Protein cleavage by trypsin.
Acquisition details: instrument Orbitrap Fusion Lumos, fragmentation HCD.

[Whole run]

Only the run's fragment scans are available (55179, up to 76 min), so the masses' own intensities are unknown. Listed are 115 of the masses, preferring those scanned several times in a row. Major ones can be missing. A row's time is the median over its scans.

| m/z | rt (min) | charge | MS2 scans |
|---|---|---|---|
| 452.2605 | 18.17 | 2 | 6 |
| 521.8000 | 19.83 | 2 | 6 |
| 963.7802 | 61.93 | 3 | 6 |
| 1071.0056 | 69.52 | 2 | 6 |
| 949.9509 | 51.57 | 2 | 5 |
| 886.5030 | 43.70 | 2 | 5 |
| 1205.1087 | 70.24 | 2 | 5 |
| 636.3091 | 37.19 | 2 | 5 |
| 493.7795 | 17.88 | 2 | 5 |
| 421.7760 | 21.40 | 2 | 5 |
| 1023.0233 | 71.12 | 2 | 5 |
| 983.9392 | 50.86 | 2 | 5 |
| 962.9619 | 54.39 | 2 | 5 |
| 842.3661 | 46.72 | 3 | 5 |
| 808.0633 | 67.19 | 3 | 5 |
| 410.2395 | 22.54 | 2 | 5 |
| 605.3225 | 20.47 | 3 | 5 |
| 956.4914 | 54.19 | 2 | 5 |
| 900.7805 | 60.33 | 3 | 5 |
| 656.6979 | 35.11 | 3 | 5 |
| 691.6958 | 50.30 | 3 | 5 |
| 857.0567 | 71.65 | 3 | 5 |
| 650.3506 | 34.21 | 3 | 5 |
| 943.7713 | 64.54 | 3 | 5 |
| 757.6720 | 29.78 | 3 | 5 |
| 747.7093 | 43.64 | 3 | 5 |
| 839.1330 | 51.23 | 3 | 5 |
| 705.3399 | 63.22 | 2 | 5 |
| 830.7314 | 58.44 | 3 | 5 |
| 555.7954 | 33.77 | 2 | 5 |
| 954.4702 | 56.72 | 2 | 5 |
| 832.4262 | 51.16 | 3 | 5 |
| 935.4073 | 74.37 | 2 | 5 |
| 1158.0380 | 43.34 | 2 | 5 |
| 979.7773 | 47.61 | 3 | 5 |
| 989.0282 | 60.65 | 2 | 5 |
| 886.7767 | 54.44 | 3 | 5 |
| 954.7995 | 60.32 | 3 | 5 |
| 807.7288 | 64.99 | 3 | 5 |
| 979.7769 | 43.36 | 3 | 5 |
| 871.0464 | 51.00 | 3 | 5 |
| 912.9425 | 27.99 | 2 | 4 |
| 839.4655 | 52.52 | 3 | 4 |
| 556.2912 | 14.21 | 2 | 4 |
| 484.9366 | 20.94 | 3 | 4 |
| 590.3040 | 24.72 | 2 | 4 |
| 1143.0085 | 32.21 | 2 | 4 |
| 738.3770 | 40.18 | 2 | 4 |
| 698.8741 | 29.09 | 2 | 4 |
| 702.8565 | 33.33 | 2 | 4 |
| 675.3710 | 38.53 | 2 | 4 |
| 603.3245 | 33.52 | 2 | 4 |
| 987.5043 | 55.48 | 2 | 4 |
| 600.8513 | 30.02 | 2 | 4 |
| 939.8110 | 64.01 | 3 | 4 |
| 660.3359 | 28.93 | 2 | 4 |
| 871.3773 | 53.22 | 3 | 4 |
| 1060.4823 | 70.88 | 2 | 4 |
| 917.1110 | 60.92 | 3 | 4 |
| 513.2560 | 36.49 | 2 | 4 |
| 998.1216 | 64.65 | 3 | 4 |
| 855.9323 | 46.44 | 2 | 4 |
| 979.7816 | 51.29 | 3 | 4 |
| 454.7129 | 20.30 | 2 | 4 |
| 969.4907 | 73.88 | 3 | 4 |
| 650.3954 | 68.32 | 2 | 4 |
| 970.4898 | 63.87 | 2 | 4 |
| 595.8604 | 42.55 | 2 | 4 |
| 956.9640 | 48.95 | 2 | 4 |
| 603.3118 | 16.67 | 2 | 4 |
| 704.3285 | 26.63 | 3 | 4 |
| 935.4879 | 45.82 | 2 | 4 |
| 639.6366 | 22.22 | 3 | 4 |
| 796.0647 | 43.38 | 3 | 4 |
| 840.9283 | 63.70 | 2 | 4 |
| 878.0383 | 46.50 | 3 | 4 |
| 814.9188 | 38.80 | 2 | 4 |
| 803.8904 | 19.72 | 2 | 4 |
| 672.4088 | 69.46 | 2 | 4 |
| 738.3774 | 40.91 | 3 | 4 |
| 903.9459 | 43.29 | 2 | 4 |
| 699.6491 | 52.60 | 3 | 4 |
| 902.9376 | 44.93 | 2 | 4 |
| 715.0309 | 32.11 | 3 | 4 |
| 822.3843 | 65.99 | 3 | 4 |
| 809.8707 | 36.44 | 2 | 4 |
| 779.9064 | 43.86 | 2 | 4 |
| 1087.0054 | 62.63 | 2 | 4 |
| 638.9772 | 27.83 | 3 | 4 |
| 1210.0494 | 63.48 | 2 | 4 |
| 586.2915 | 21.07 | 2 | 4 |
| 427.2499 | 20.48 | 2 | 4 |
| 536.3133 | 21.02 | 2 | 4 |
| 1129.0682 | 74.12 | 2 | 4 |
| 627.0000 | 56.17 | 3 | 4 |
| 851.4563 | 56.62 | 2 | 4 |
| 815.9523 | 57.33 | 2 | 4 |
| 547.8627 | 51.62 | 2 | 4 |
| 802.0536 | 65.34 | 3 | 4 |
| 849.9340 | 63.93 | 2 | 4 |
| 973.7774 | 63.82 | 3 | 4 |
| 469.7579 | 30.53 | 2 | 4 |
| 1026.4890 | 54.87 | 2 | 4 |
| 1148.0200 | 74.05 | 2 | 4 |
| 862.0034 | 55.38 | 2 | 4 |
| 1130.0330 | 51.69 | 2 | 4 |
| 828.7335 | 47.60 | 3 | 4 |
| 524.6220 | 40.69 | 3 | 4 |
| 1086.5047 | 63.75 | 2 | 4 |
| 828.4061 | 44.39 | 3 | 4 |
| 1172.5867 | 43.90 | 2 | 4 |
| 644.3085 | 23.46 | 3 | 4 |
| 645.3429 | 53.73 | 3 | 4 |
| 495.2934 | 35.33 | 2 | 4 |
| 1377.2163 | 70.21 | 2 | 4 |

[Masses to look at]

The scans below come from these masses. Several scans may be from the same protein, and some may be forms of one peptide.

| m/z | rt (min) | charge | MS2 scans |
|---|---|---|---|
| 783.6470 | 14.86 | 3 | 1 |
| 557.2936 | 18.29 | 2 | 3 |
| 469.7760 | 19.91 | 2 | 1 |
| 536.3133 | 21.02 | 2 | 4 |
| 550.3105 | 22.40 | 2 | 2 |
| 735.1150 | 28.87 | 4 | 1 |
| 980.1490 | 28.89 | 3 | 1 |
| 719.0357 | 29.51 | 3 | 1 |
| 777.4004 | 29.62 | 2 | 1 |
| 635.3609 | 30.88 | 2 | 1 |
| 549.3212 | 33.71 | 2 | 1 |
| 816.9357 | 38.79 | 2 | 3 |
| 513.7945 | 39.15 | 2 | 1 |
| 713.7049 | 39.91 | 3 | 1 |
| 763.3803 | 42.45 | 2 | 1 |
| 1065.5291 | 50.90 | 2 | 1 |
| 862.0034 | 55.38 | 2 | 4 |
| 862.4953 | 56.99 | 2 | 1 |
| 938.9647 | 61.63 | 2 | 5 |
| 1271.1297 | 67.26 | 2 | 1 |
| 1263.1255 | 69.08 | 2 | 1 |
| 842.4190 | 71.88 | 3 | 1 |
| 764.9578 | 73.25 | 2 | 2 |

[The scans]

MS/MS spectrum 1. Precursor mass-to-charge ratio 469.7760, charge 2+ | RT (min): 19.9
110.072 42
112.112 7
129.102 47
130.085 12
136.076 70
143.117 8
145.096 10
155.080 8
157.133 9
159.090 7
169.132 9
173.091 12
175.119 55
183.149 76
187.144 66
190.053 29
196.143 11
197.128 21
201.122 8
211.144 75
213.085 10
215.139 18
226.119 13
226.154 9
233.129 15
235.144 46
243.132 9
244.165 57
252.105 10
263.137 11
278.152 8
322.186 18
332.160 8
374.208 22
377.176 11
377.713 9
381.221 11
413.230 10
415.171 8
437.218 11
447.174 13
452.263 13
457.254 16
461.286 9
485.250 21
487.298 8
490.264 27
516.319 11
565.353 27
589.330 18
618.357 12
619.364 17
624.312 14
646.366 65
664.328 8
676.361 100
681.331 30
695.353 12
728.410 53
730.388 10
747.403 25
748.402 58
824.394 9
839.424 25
Best candidate: [Delta:H(2)C(2)]-LAYIAHPK (confidence 0.85)
Ions assigned:
H immonium	110.072
a1	112.112
y1-H2O	129.102
y1-NH3	130.085
Y immonium	136.076
a2	183.149
b2	211.144
y2-H2O	226.154
y2	244.165
int. IAH	322.186
b3	374.208
y3	381.221
y4	452.263
int. YIAH	485.250
b4	487.298
y5	565.353
y6	728.410

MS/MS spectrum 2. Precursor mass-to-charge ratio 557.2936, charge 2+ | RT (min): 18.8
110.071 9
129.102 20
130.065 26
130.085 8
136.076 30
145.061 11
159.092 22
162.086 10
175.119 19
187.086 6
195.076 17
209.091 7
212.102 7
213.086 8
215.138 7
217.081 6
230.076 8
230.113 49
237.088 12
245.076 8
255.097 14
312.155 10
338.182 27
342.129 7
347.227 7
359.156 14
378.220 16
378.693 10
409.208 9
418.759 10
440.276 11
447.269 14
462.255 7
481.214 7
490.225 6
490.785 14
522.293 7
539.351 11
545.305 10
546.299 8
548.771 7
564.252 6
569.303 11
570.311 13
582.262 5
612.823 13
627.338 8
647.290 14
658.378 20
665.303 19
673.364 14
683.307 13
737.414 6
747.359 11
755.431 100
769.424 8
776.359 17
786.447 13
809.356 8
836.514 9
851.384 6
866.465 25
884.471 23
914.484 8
Best candidate: TQEPPVDLSK (confidence 0.99)
Ions assigned:
y1-H2O	129.102
y1-NH3	130.085
b2-H2O	212.102
b2-NH3	213.086
b2	230.113
int. PVD	312.155
b3-NH3	342.129
y3	347.227
b3	359.156
y7++	378.220
int. PPVD	409.208
y4	462.255
int. PPVDL	522.293
y6	658.378
y7-H2O	737.414
y7	755.431
y8-H2O	866.465
y8	884.471

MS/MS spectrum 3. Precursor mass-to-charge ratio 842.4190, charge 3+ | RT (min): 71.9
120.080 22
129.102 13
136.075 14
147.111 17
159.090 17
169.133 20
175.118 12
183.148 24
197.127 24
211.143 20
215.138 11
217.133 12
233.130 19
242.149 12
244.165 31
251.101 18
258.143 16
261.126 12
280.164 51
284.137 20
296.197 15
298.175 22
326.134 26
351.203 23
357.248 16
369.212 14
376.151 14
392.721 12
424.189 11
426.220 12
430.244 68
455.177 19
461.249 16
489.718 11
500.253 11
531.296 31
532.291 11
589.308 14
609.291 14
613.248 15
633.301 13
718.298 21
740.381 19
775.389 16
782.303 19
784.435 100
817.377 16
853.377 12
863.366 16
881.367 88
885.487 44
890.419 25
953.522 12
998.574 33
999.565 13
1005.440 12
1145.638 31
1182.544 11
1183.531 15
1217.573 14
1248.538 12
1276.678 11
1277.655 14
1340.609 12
Best candidate: M[Oxidation]LYDDAGVPISAMFITPGVTPWK (confidence 0.99)
Ions assigned:
F immonium	120.080
y1-H2O	129.102
Y immonium	136.075
y1	147.111
W immonium	159.090
int. PI-CO	183.148
b2-CH4SO	197.127
int. PI	211.143
int. IT	215.138
a2	233.130
int. GVT	258.143
b2	261.126
int. PIS-H2O	280.164
int. PW	284.137
int. PIS	298.175
int. PISA	369.212
y7++	392.721
b3	424.189
y3	430.244
int. PISAM	500.253
y4	531.296
b7	782.303
y7	784.435
b8-CH4SO	817.377
a8	853.377
b8-H2O	863.366
b8	881.367
y8	885.487
y9	998.574
y10	1145.638
y11	1276.678

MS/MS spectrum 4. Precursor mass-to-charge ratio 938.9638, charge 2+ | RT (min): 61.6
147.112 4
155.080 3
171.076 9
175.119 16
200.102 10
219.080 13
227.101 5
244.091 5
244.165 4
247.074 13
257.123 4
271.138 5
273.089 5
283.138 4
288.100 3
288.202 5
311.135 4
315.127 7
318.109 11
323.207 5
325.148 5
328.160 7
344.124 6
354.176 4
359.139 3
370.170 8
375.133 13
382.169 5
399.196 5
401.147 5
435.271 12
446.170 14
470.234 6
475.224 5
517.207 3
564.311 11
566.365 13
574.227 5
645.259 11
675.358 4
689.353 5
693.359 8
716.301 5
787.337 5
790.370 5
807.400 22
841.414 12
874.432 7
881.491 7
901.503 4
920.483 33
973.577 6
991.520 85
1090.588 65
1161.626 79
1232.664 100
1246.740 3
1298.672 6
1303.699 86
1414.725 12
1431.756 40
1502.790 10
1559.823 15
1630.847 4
Best candidate: DMAGAQAAAVALNEEFLR (confidence 0.99)
Ions assigned:
y1	175.119
int. AQ	200.102
a2	219.080
int. NE	244.091
b2	247.074
int. GAQ	257.123
int. AQA	271.138
y2	288.202
b3	318.109
int. AGAQ	328.160
b4	375.133
y3	435.271
b5	446.170
y4	564.311
b6	574.227
b7	645.259
y5	693.359
b8	716.301
b9	787.337
y6-NH3	790.370
y6	807.400
y7	920.483
y8	991.520
y9	1090.588
y10	1161.626
y11	1232.664
y12	1303.699
y13-NH3	1414.725
y13	1431.756
y14	1502.790
y15	1559.823
y16	1630.847

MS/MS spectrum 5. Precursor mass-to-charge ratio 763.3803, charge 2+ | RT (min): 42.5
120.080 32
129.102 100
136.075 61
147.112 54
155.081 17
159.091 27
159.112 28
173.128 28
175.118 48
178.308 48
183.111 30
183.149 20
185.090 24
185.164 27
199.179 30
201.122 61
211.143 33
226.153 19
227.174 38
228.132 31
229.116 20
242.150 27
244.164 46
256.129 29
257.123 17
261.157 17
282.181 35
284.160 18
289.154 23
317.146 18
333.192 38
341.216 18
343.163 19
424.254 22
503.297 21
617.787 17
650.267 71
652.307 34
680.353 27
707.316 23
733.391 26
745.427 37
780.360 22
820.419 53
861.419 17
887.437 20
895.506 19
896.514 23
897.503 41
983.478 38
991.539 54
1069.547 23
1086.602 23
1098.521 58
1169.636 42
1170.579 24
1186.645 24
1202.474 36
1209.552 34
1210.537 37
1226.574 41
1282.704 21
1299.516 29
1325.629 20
Best candidate: LSVQDYSTEGLWK (confidence 0.99)
Ions assigned:
y1-H2O	129.102
Y immonium	136.075
y1	147.112
W immonium	159.091
a2	173.128
b2-H2O	183.111
b2	201.122
b3-H2O	282.181
y2	333.192
int. VQD	343.163
y4	503.297
y6	733.391
y7	820.419
y8	983.478
y9	1098.521
y10-NH3	1209.552
y10	1226.574
y11	1325.629

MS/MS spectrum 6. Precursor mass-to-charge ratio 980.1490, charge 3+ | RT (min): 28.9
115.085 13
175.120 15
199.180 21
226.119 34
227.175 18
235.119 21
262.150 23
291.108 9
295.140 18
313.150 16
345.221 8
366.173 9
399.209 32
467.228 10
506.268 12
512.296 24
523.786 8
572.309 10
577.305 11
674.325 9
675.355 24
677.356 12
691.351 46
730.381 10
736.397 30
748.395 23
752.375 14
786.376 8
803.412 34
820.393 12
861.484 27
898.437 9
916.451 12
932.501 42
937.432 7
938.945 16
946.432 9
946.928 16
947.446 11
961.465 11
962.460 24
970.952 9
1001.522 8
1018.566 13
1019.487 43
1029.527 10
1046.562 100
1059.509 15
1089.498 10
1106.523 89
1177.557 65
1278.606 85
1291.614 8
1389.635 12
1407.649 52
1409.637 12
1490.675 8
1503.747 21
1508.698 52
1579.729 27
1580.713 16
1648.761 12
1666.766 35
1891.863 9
Best candidate: ILEPHSALANPQSATETASSEQYLHSR isolated at M+1 (confidence 0.99)
Ions assigned:
y1	175.120
a2	199.180
int. PQ	226.119
b2	227.175
int. PH	235.119
y2	262.150
int. PQS-H2O	295.140
int. PQS	313.150
y3	399.209
int. PHSAL	506.268
y4	512.296
b10++	523.786
b11++	572.309
int. PHSALA	577.305
y5	675.355
b6	677.356
b7-H2O	730.381
b7	748.395
y6	803.412
b8	861.484
b18++	916.451
y17-H2O++	937.432
y17++	946.432
y17++ isotope	946.928
a10	1018.566
y8	1019.487
b10-NH3	1029.527
b10	1046.562
b21-NH3++	1059.509
y9-NH3	1089.498
y9	1106.523
y10	1177.557
y11	1278.606
y24++	1291.614
y12-H2O	1389.635
y12	1407.649
y13-H2O	1490.675
y13	1508.698
y14	1579.729
y15-H2O	1648.761
y15	1666.766
y17	1891.863

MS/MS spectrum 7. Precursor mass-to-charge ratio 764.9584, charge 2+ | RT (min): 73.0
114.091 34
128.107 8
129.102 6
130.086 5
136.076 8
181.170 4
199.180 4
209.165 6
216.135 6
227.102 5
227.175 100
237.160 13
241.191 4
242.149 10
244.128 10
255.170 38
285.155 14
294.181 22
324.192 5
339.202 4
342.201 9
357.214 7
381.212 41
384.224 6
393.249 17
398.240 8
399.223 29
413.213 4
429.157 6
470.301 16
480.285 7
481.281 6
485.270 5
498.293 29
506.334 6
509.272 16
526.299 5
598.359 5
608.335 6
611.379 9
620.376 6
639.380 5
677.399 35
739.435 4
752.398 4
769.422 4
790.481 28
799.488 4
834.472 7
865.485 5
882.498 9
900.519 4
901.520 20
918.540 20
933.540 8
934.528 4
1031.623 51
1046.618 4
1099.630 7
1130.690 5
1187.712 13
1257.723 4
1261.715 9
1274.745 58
Best candidate: [Acetyl]-VISGVLQLGNIVFK (confidence 0.75)
Ions assigned:
a1	114.091
y1-H2O	129.102
y1-NH3	130.086
a2	227.175
b2-H2O	237.160
int. LQ	242.149
int. SGV	244.128
b2	255.170
int. LGN	285.155
y2	294.181
b3-H2O	324.192
b3	342.201
int. ISGV	357.214
b4-H2O	381.212
int. GNIV	384.224
y3	393.249
int. GVLQ	398.240
b4	399.223
int. QLGN	413.213
b5-H2O	480.285
b5	498.293
y4	506.334
b6	611.379
y5	620.376
y6	677.399
b7	739.435
y7	790.481
y8-NH3	901.520
y8	918.540
y9	1031.623
y10	1130.690
y11	1187.712
y12-NH3	1257.723
y12	1274.745

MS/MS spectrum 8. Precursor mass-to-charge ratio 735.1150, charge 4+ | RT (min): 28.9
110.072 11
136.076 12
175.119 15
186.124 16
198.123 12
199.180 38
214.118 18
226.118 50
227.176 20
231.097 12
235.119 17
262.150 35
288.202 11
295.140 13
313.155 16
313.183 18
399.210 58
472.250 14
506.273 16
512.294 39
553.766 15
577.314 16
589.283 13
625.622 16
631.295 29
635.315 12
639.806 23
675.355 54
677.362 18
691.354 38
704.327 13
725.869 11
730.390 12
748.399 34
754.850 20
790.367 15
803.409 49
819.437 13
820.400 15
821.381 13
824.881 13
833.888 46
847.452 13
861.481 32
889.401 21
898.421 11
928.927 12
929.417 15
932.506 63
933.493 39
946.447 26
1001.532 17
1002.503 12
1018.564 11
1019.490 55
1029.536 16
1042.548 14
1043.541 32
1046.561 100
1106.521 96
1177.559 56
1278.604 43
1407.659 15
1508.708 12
Best candidate: ILEPHSALANPQSATETASSEQYLHSR (confidence 0.99)
Ions assigned:
H immonium	110.072
Y immonium	136.076
y1	175.119
int. PQ-CO	198.123
a2	199.180
int. PQ	226.118
b2	227.176
int. TE	231.097
int. PH	235.119
y2	262.150
y3	399.210
int. PHSAL	506.273
y4	512.294
y9++	553.766
y10++	589.283
y17+++	631.295
y11++	639.806
y5	675.355
b6	677.362
y12++	704.327
b7-H2O	730.390
b7	748.399
y13++	754.850
y14++	790.367
y6	803.409
y15-H2O++	824.881
y15++	833.888
b8	861.481
y16-NH3++	889.401
y17++	946.447
a10	1018.564
y8	1019.490
b10-NH3	1029.536
b10	1046.561
y9	1106.521
y10	1177.559
y11	1278.604
y12	1407.659
y13	1508.708

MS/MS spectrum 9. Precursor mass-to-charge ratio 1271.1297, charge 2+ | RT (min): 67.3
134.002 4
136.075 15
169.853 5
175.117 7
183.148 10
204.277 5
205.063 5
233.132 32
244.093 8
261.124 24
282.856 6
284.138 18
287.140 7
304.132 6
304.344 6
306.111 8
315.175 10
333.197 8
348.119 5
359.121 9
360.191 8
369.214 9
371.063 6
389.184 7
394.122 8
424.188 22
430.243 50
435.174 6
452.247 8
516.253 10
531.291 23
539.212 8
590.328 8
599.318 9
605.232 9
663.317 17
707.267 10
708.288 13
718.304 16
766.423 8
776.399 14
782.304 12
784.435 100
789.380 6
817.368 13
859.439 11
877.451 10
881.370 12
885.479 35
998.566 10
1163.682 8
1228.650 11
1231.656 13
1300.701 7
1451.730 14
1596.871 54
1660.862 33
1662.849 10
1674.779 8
Relative to scan 3, this peptide measures about 16.01 Da heavier. Recurring here: that scan's b3, b7, b8, y3, y4, y7, y8 and y9.
Best candidate: M[Oxidation]LYDDAGVPISAM[Oxidation]FITPGVTPWK (confidence 0.99)
Ions assigned:
Y immonium	136.075
a2	233.132
int. DAG	244.093
b2	261.124
int. PW	284.138
int. SAM[Oxidation]	306.111
int. DDAG	359.121
b3-CH4SO	360.191
int. PISA	369.214
int. YDD	394.122
b3	424.188
y3	430.243
int. PGVTP	452.247
y4	531.291
b4	539.212
int. PISAM[Oxidation]F	663.317
b6-H2O	707.267
b7-CH4SO	718.304
y7-H2O	766.423
b7	782.304
y7	784.435
b8-CH4SO	817.368
b8	881.370
y8	885.479
y9	998.566
y15-CH4SO	1596.871
y15	1660.862

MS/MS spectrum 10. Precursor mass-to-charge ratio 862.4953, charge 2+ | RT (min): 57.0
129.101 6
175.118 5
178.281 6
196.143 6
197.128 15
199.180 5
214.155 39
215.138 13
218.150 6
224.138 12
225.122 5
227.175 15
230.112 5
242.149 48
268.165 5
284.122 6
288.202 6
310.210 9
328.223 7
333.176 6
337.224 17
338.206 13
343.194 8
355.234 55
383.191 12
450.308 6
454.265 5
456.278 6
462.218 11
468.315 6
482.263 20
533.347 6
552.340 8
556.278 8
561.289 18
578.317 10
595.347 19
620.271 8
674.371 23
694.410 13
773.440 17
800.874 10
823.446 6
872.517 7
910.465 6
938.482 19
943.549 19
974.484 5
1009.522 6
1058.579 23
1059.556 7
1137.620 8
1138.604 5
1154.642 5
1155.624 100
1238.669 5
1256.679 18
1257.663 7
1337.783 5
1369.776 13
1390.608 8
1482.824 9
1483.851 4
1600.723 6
Best candidate: QLLLTPN[Deamidated]AVVIVEDAK (confidence 0.99)
Ions assigned:
y1-H2O	129.101
int. LT-H2O	197.128
int. LL-CO	199.180
a2	214.155
int. LT	215.138
y2	218.150
b2-H2O	224.138
b2-NH3	225.122
int. LL	227.175
b2	242.149
int. PN[Deamidated]A	284.122
int. LLT-H2O	310.210
int. LLT	328.223
y3	333.176
b3-H2O	337.224
b3-NH3	338.206
b3	355.234
int. PN[Deamidated]AV	383.191
b4-H2O	450.308
y4	462.218
b4	468.315
int. PN[Deamidated]AVV	482.263
b5-NH3	552.340
y5	561.289
y11++	578.317
int. PN[Deamidated]AVVI	595.347
y6	674.371
y7	773.440
y8	872.517
y9	943.549
y10	1058.579
y11-H2O	1137.620
y11-NH3	1138.604
y11	1155.624
y12-H2O	1238.669
y12	1256.679
y13	1369.776
y14	1482.824

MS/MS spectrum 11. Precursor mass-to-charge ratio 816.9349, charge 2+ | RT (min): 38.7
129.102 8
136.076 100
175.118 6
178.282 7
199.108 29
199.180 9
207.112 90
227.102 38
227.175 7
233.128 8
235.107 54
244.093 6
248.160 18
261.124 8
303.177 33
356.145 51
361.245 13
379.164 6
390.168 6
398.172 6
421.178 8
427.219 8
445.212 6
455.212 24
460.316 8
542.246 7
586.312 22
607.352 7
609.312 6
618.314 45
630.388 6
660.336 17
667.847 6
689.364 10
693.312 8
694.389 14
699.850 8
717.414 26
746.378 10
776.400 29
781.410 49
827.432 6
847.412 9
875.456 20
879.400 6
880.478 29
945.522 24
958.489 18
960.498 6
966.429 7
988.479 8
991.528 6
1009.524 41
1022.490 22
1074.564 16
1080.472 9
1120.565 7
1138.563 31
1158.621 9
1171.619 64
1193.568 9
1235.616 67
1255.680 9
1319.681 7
Best candidate: ILSPSIM[Oxidation]VSASIDQR (confidence 0.99)
Ions assigned:
y1	175.118
a2	199.180
b2	227.175
y2	303.177
y5	618.314
y12++	660.336
y6	689.364
y7	776.400
y8	875.456
y9-CH4SO	958.489
y9	1022.490
y12	1319.681
Probable second peptide in the scan: SFYPEEVSSM[Oxidation]VLTK (2+, m/z 816.90): b2 235.107, y2 248.160, y3 361.245, b3 398.172, y4 460.316, y5 607.352, y7 781.410, y8 880.478, y9 1009.524, y10 1138.563, y11 1235.616

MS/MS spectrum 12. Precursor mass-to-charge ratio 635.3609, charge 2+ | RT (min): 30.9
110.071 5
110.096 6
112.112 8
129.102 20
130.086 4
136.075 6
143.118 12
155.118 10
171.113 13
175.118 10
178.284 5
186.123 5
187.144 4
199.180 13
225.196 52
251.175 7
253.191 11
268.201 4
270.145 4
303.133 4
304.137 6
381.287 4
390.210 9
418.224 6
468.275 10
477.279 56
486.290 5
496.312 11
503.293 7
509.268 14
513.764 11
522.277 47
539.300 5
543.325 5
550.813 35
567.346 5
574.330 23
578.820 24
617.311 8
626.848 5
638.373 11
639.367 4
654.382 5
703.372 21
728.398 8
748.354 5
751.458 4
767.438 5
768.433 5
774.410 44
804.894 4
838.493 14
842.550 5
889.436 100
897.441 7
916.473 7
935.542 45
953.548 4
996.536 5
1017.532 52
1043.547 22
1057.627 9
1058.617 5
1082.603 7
Best candidate: [Delta:H(2)C(2)]-LLKDAEALSQR (confidence 0.35)
Ions assigned:
a1	112.112
y1	175.118
a2	225.196
b2	253.191
b3	381.287
y3	390.210
b4	496.312
y4	503.293
y9++	509.268
b10-H2O++	539.300
b5	567.346
y5	574.330
precursor-NH3++	626.848
y6	703.372
y7	774.410
y8	889.436
y9	1017.532

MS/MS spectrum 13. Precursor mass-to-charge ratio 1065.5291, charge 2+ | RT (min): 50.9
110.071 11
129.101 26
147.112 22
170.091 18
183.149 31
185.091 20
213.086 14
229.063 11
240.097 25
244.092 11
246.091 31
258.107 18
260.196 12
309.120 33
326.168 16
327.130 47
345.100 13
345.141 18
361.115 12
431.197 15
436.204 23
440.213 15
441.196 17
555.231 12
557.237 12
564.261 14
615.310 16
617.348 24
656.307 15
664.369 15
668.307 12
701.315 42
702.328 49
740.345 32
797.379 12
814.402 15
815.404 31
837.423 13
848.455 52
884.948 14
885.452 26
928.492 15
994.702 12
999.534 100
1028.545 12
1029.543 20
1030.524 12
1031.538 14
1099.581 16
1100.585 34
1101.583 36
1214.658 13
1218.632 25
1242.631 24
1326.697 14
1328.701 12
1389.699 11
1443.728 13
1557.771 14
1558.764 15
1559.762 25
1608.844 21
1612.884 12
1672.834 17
Best candidate: EQSLPSVM[Oxidation]GSVPEGVLEDIK (confidence 0.90)
Ions assigned:
y1-H2O	129.101
y1	147.112
b2-H2O	240.097
b2	258.107
y2	260.196
int. VPE	326.168
b3-H2O	327.130
b3	345.141
int. PSVM[Oxidation]	431.197
b4-H2O	440.213
b4-NH3	441.196
y5	617.348
y17-NH3++	884.948
y8-NH3	885.452
y9	999.534
y13	1389.699
y15-H2O	1557.771
y15-NH3	1558.764
y15-NH3 isotope	1559.762
y16-CH4SO	1608.844
y16	1672.834

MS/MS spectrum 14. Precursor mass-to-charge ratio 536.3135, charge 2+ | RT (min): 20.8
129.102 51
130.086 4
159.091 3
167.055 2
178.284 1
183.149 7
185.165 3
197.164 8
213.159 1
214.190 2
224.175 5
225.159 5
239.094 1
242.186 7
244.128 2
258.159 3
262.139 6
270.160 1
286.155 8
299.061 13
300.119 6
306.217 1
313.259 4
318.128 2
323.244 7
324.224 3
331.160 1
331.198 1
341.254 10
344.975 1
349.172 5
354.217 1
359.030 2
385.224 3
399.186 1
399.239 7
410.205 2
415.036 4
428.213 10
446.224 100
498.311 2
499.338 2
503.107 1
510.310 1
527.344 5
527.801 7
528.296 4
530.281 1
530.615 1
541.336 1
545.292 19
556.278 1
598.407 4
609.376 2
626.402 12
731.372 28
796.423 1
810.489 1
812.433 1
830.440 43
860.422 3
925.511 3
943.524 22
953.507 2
Best candidate: KLVWVPSDK (confidence 0.99)
Ions assigned:
y1-H2O	129.102
y1-NH3	130.086
W immonium	159.091
int. LV-CO	185.165
int. LV	213.159
a2	214.190
b2-H2O	224.175
b2-NH3	225.159
b2	242.186
y2-H2O	244.128
int. VW-CO	258.159
y2	262.139
int. VW	286.155
int. PSD	300.119
a3	313.259
b3-H2O	323.244
b3-NH3	324.224
y3-H2O	331.160
b3	341.254
y3	349.172
int. VWV	385.224
int. VPSD	399.186
int. LVW	399.239
y4-H2O	428.213
y4	446.224
int. LVWV	498.311
b4-NH3	510.310
precursor-NH3++	527.801
y5	545.292
a5	598.407
b5-NH3	609.376
b5	626.402
y6	731.372
b7	810.489
y7-H2O	812.433
y7	830.440
b8	925.511
y8	943.524

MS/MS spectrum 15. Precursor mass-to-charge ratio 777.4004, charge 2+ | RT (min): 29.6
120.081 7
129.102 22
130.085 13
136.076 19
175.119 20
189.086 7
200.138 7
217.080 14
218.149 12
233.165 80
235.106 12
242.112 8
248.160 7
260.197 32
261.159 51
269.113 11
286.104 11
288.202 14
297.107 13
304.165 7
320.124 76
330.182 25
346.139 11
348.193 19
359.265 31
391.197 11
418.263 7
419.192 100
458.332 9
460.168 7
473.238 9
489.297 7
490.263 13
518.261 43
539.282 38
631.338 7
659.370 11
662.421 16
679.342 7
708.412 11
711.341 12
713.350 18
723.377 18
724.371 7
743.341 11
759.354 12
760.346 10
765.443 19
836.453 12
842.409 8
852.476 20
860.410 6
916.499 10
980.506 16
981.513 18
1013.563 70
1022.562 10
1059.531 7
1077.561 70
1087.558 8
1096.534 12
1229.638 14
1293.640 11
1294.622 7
Best candidate: IFSEPGSLSM[Oxidation]ATVAK (confidence 0.99)
Ions assigned:
F immonium	120.081
y1-H2O	129.102
y1-NH3	130.085
y2-H2O	200.138
y2	218.149
a2	233.165
int. PGS	242.112
b2	261.159
b3-H2O	330.182
b3	348.193
y4	418.263
int. LSM[Oxidation]A	419.192
y5	489.297
y11++	539.282
y7-CH4SO	659.370
y7	723.377
y8	836.453
y10	980.506
y10 isotope	981.513
y11-CH4SO	1013.563
y11-H2O	1059.531
y11	1077.561
y13-CH4SO	1229.638
y13	1293.640

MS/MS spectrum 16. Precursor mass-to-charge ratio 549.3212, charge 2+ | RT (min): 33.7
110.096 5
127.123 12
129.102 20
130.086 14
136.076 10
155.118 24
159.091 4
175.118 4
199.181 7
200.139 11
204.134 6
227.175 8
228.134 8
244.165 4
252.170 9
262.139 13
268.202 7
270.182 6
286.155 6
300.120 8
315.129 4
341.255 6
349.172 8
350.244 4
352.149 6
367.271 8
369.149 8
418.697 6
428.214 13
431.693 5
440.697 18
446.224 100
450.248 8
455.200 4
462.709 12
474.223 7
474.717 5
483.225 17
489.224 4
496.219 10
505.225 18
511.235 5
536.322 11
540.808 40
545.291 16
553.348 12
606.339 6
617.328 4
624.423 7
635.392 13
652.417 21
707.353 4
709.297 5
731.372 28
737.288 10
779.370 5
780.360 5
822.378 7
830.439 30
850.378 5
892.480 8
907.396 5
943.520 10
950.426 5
Against scan 14, the neutral mass is about 26.02 Da heavier. Recurring here: that scan's y2, y3, y4, y5, y6, y7 and y8. Shifted by that mass: scan 14's b2 to 268.202, b3 to 367.271, b5 to 652.417.
Best candidate: [Delta:H(2)C(2)]-KLVWVPSDK (confidence 0.90)
Ions assigned:
a1	127.123
y1-H2O	129.102
y1-NH3	130.086
b1	155.118
W immonium	159.091
y2	262.139
b2	268.202
int. VW	286.155
int. PSD	300.120
y3	349.172
b3-NH3	350.244
b3	367.271
y4-H2O	428.214
y4	446.224
b4-NH3	536.322
precursor-NH3++	540.808
y5	545.291
b4	553.348
a5	624.423
b5-NH3	635.392
b5	652.417
y6	731.372
y7	830.439
y8	943.520

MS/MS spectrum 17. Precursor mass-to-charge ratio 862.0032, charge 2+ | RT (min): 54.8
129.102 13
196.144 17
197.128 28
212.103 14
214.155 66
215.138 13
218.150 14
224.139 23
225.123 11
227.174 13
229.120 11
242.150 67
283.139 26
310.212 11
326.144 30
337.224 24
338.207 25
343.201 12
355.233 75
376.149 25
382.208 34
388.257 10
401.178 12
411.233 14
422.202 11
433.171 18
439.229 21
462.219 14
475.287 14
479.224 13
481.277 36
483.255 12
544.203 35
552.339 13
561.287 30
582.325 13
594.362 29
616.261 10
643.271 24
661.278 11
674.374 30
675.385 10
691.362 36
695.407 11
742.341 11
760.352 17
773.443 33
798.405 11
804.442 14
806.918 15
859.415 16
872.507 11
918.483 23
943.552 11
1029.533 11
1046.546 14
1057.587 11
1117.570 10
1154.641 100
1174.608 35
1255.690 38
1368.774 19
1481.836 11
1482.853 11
Against scan 10, the neutral mass is about 0.98 Da lighter. The peaks in common include scan 10's b3, y2, y4, y5, y6, y7, y8 and y9. Shifted by that mass: that scan's y10 to 1057.587, y11 to 1154.641, y12 to 1255.690, y13 to 1368.774.
Best candidate: QLLLTPNAVVIVEDAK (confidence 0.99)
Ions assigned:
y1-H2O	129.102
int. LT-H2O	197.128
int. PN	212.103
a2	214.155
int. LT	215.138
y2	218.150
b2-H2O	224.139
b2-NH3	225.123
int. LL	227.174
int. VE	229.120
b2	242.150
int. PNA	283.139
b3-H2O	337.224
b3-NH3	338.207
b3	355.233
int. PNAV	382.208
y4	462.219
int. PNAVV	481.277
b5-NH3	552.339
y5	561.287
int. PNAVVI	594.362
y6	674.374
y7	773.443
y8	872.507
y9	943.552
y10	1057.587
y11	1154.641
y12	1255.690
y13	1368.774

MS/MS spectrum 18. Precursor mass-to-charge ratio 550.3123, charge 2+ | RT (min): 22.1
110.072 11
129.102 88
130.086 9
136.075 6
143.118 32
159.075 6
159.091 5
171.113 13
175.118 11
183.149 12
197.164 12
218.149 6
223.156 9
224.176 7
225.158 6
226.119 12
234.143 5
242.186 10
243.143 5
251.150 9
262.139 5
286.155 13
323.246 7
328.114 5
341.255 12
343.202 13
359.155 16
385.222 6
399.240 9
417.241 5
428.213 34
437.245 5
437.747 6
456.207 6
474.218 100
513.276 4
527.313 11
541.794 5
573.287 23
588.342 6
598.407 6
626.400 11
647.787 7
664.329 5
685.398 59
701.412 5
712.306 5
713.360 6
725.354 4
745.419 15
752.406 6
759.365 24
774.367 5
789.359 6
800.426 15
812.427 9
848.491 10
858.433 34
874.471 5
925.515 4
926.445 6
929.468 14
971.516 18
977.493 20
Compared with scan 14, the neutral mass is about 28.00 Da heavier. The peaks in common include scan 14's b2, b3, b5 and y2. Shifted by that mass: that scan's y4 to 474.218, y5 to 573.287, y6 to 759.365, y7 to 858.433, y8 to 971.516.
Best candidate: KLVWVPS[Formyl]DK (confidence 0.90)
Ions assigned:
y1-H2O	129.102
y1-NH3	130.086
W immonium	159.091
b2-H2O	224.176
b2-NH3	225.158
b2	242.186
y2	262.139
b3-H2O	323.246
int. PS[Formyl]D	328.114
b3	341.255
y3-H2O	359.155
int. VWV	385.222
int. LVW	399.240
y4-H2O	456.207
y4	474.218
precursor-NH3++	541.794
y5	573.287
a5	598.407
b5	626.400
y6	759.365
y7	858.433
y8	971.516

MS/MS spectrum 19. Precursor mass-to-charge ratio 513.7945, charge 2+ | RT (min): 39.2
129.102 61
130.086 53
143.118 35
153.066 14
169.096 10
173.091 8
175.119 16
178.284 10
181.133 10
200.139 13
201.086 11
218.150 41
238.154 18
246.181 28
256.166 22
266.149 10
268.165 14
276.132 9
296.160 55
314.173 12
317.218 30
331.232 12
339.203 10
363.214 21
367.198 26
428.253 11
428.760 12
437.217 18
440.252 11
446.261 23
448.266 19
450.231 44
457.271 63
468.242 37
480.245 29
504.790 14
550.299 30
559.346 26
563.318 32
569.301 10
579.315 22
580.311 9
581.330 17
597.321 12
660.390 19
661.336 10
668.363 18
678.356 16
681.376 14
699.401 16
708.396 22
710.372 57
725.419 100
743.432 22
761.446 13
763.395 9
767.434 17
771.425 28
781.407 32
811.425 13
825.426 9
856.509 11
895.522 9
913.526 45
Best candidate: [Delta:H(2)C(2)]-LQAEIEGLK (confidence 0.90)
Ions assigned:
y1-H2O	129.102
y1-NH3	130.086
b2	268.165
int. AEI-H2O	296.160
int. AEI	314.173
y3	317.218
b3	339.203
y4-H2O	428.253
a4	440.252
y4	446.261
b4-H2O	450.231
b4	468.242
precursor-H2O++	504.790
y5	559.346
b5-H2O	563.318
b5	581.330
b6	710.372

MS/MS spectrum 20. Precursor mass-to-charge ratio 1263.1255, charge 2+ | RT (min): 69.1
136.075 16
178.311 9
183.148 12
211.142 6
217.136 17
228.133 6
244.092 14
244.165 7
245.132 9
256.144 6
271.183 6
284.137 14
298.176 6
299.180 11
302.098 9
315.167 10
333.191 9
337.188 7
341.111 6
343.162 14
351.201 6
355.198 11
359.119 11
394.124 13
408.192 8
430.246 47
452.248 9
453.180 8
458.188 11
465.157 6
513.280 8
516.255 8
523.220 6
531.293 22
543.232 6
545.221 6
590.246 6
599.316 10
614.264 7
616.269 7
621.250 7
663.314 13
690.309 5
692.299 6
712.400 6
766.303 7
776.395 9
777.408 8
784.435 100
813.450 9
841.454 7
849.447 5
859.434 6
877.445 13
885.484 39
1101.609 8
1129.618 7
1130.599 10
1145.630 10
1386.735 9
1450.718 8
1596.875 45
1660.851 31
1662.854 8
The same neutral mass as scan 3, at another charge, but 3 min earlier. A modification may sit on another residue here, which would move the fragments between the two sites. Shared peaks include that scan's y3, y4, y7, y8 and y10.
Best candidate: MLYDDAGVPISAM[Oxidation]FITPGVTPWK (confidence 0.99)
Ions assigned:
Y immonium	136.075
int. PI-CO	183.148
int. PI	211.142
a2	217.136
int. AGV	228.133
int. DAG	244.092
b2	245.132
int. PW-CO	256.144
int. PW	284.137
int. PIS	298.176
int. DDA	302.098
y2	333.191
int. DAGV	343.162
int. TPGV	355.198
int. DDAG	359.119
int. YDD	394.124
b3	408.192
y3	430.246
int. PGVTP	452.248
int. SAM[Oxidation]F	453.180
int. YDDA	465.157
y4-H2O	513.280
b4	523.220
y4	531.293
int. PISAM[Oxidation]F	663.314
b7	766.303
y7	784.435
y8	885.484
y10	1145.630
y13-CH4SO	1386.735
y13	1450.718
y15-CH4SO	1596.875
y15	1660.851

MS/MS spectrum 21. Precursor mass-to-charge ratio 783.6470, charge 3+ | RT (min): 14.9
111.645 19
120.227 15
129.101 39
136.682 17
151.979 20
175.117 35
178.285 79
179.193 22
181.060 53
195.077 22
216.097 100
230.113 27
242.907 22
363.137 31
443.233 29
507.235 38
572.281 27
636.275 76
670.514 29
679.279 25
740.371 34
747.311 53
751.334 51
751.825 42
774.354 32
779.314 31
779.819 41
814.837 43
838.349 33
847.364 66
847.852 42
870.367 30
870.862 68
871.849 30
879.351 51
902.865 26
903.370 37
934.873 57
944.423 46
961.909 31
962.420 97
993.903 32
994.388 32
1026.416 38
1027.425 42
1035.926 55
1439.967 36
Best candidate: SQM[Oxidation]TQEASDEAEDM[Dioxidation]KEAMNR (confidence 0.25) or SQM[Oxidation]TQEASDEAEDMKEAM[Dioxidation]NR (confidence 0.10)
Ions assigned under the best match:
y1	175.117
b2	216.097
b3	363.137
y13++	779.314
y13++ isotope	779.819
y14++	814.837
b8	879.351
y16-NH3++	934.873
y17++	993.903
b9	994.388
y8	1026.416
y8 isotope	1027.425

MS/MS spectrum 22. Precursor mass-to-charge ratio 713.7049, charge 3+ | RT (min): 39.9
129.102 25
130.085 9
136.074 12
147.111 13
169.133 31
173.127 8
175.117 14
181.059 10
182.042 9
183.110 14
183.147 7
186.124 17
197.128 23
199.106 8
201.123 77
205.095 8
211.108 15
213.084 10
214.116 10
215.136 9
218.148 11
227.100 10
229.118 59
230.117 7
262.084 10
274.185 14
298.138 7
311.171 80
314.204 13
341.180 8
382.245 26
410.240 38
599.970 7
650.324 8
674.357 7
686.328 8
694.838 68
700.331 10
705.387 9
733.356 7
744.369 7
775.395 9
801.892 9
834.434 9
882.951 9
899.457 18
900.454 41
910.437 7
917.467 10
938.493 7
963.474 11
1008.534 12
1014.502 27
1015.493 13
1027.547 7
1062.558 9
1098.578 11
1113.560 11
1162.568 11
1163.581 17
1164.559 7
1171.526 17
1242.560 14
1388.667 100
Best candidate: EVIPVNVPEAQEEMKEVAK (confidence 0.99)
Ions assigned:
y1-H2O	129.102
y1-NH3	130.085
y1	147.111
a2	201.123
b2-H2O	211.108
y2	218.148
b2	229.118
int. PEA	298.138
int. PVN	311.171
a3	314.204
int. PVNV	410.240
y16+++	599.970
y12-NH3++	686.328
y12++	694.838
y6	705.387
y13++	744.369
y7	834.434
y16++	899.457
y8	963.474
y10	1162.568
y12	1388.667

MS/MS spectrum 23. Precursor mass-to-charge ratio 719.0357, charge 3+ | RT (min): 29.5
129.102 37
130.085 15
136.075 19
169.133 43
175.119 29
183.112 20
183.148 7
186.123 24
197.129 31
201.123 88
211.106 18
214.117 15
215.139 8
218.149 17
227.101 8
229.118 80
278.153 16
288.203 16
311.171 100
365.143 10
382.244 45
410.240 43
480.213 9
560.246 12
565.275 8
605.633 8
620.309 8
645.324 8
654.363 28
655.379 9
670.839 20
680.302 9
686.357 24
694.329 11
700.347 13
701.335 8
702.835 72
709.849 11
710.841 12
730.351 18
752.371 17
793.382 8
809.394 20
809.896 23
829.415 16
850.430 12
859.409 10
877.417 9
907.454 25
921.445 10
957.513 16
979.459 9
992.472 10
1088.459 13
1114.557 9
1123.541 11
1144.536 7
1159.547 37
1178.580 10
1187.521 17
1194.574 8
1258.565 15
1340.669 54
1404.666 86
Against scan 22, this peptide measures about 15.99 Da heavier. The peaks in common include scan 22's b2 and y2. Moved by the same mass, divided by the ion's charge: scan 22's y7 to 850.430, y10 to 1178.580, y12 to 1404.666, y12++ to 702.835, y13++ to 752.371.
Best candidate: EVIPVNVPEAQEEM[Oxidation]KEVAK (confidence 0.99)
Ions assigned:
y1-H2O	129.102
y1-NH3	130.085
a2	201.123
b2-H2O	211.106
y2	218.149
b2	229.118
int. PVN	311.171
int. PVNV	410.240
y12-CH4SO++	670.839
y12-NH3++	694.329
y12++	702.835
y13++	752.371
y14++	809.394
y14++ isotope	809.896
y7	850.430
y16++	907.454
y10	1178.580
y12-CH4SO	1340.669
y12	1404.666

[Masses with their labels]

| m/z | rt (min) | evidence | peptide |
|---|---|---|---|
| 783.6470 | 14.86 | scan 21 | SQM[Oxidation]TQEASDEAEDM[Dioxidation]KEAMNR (only a guess) |
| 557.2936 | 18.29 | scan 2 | TQEPPVDLSK |
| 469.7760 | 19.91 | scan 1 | [Delta:H(2)C(2)]-LAYIAHPK |
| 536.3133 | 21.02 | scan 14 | KLVWVPSDK |
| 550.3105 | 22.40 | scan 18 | KLVWVPS[Formyl]DK |
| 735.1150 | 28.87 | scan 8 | ILEPHSALANPQSATETASSEQYLHSR |
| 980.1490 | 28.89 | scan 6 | ILEPHSALANPQSATETASSEQYLHSR isolated at M+1 |
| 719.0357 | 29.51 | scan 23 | EVIPVNVPEAQEEM[Oxidation]KEVAK |
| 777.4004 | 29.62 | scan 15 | IFSEPGSLSM[Oxidation]ATVAK |
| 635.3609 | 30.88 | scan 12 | [Delta:H(2)C(2)]-LLKDAEALSQR (only a guess) |
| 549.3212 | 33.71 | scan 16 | [Delta:H(2)C(2)]-KLVWVPSDK |
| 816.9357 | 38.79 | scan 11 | ILSPSIM[Oxidation]VSASIDQR |
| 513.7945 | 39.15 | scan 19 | [Delta:H(2)C(2)]-LQAEIEGLK |
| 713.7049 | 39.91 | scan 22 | EVIPVNVPEAQEEMKEVAK |
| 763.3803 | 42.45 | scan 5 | LSVQDYSTEGLWK |
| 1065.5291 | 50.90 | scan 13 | EQSLPSVM[Oxidation]GSVPEGVLEDIK |
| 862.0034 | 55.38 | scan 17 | QLLLTPNAVVIVEDAK |
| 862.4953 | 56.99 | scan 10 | QLLLTPN[Deamidated]AVVIVEDAK |
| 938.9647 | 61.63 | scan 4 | DMAGAQAAAVALNEEFLR |
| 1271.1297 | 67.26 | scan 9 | M[Oxidation]LYDDAGVPISAM[Oxidation]FITPGVTPWK |
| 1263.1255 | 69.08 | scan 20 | MLYDDAGVPISAM[Oxidation]FITPGVTPWK |
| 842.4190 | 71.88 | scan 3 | M[Oxidation]LYDDAGVPISAMFITPGVTPWK |
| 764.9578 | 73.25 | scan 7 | [Acetyl]-VISGVLQLGNIVFK (uncertain) |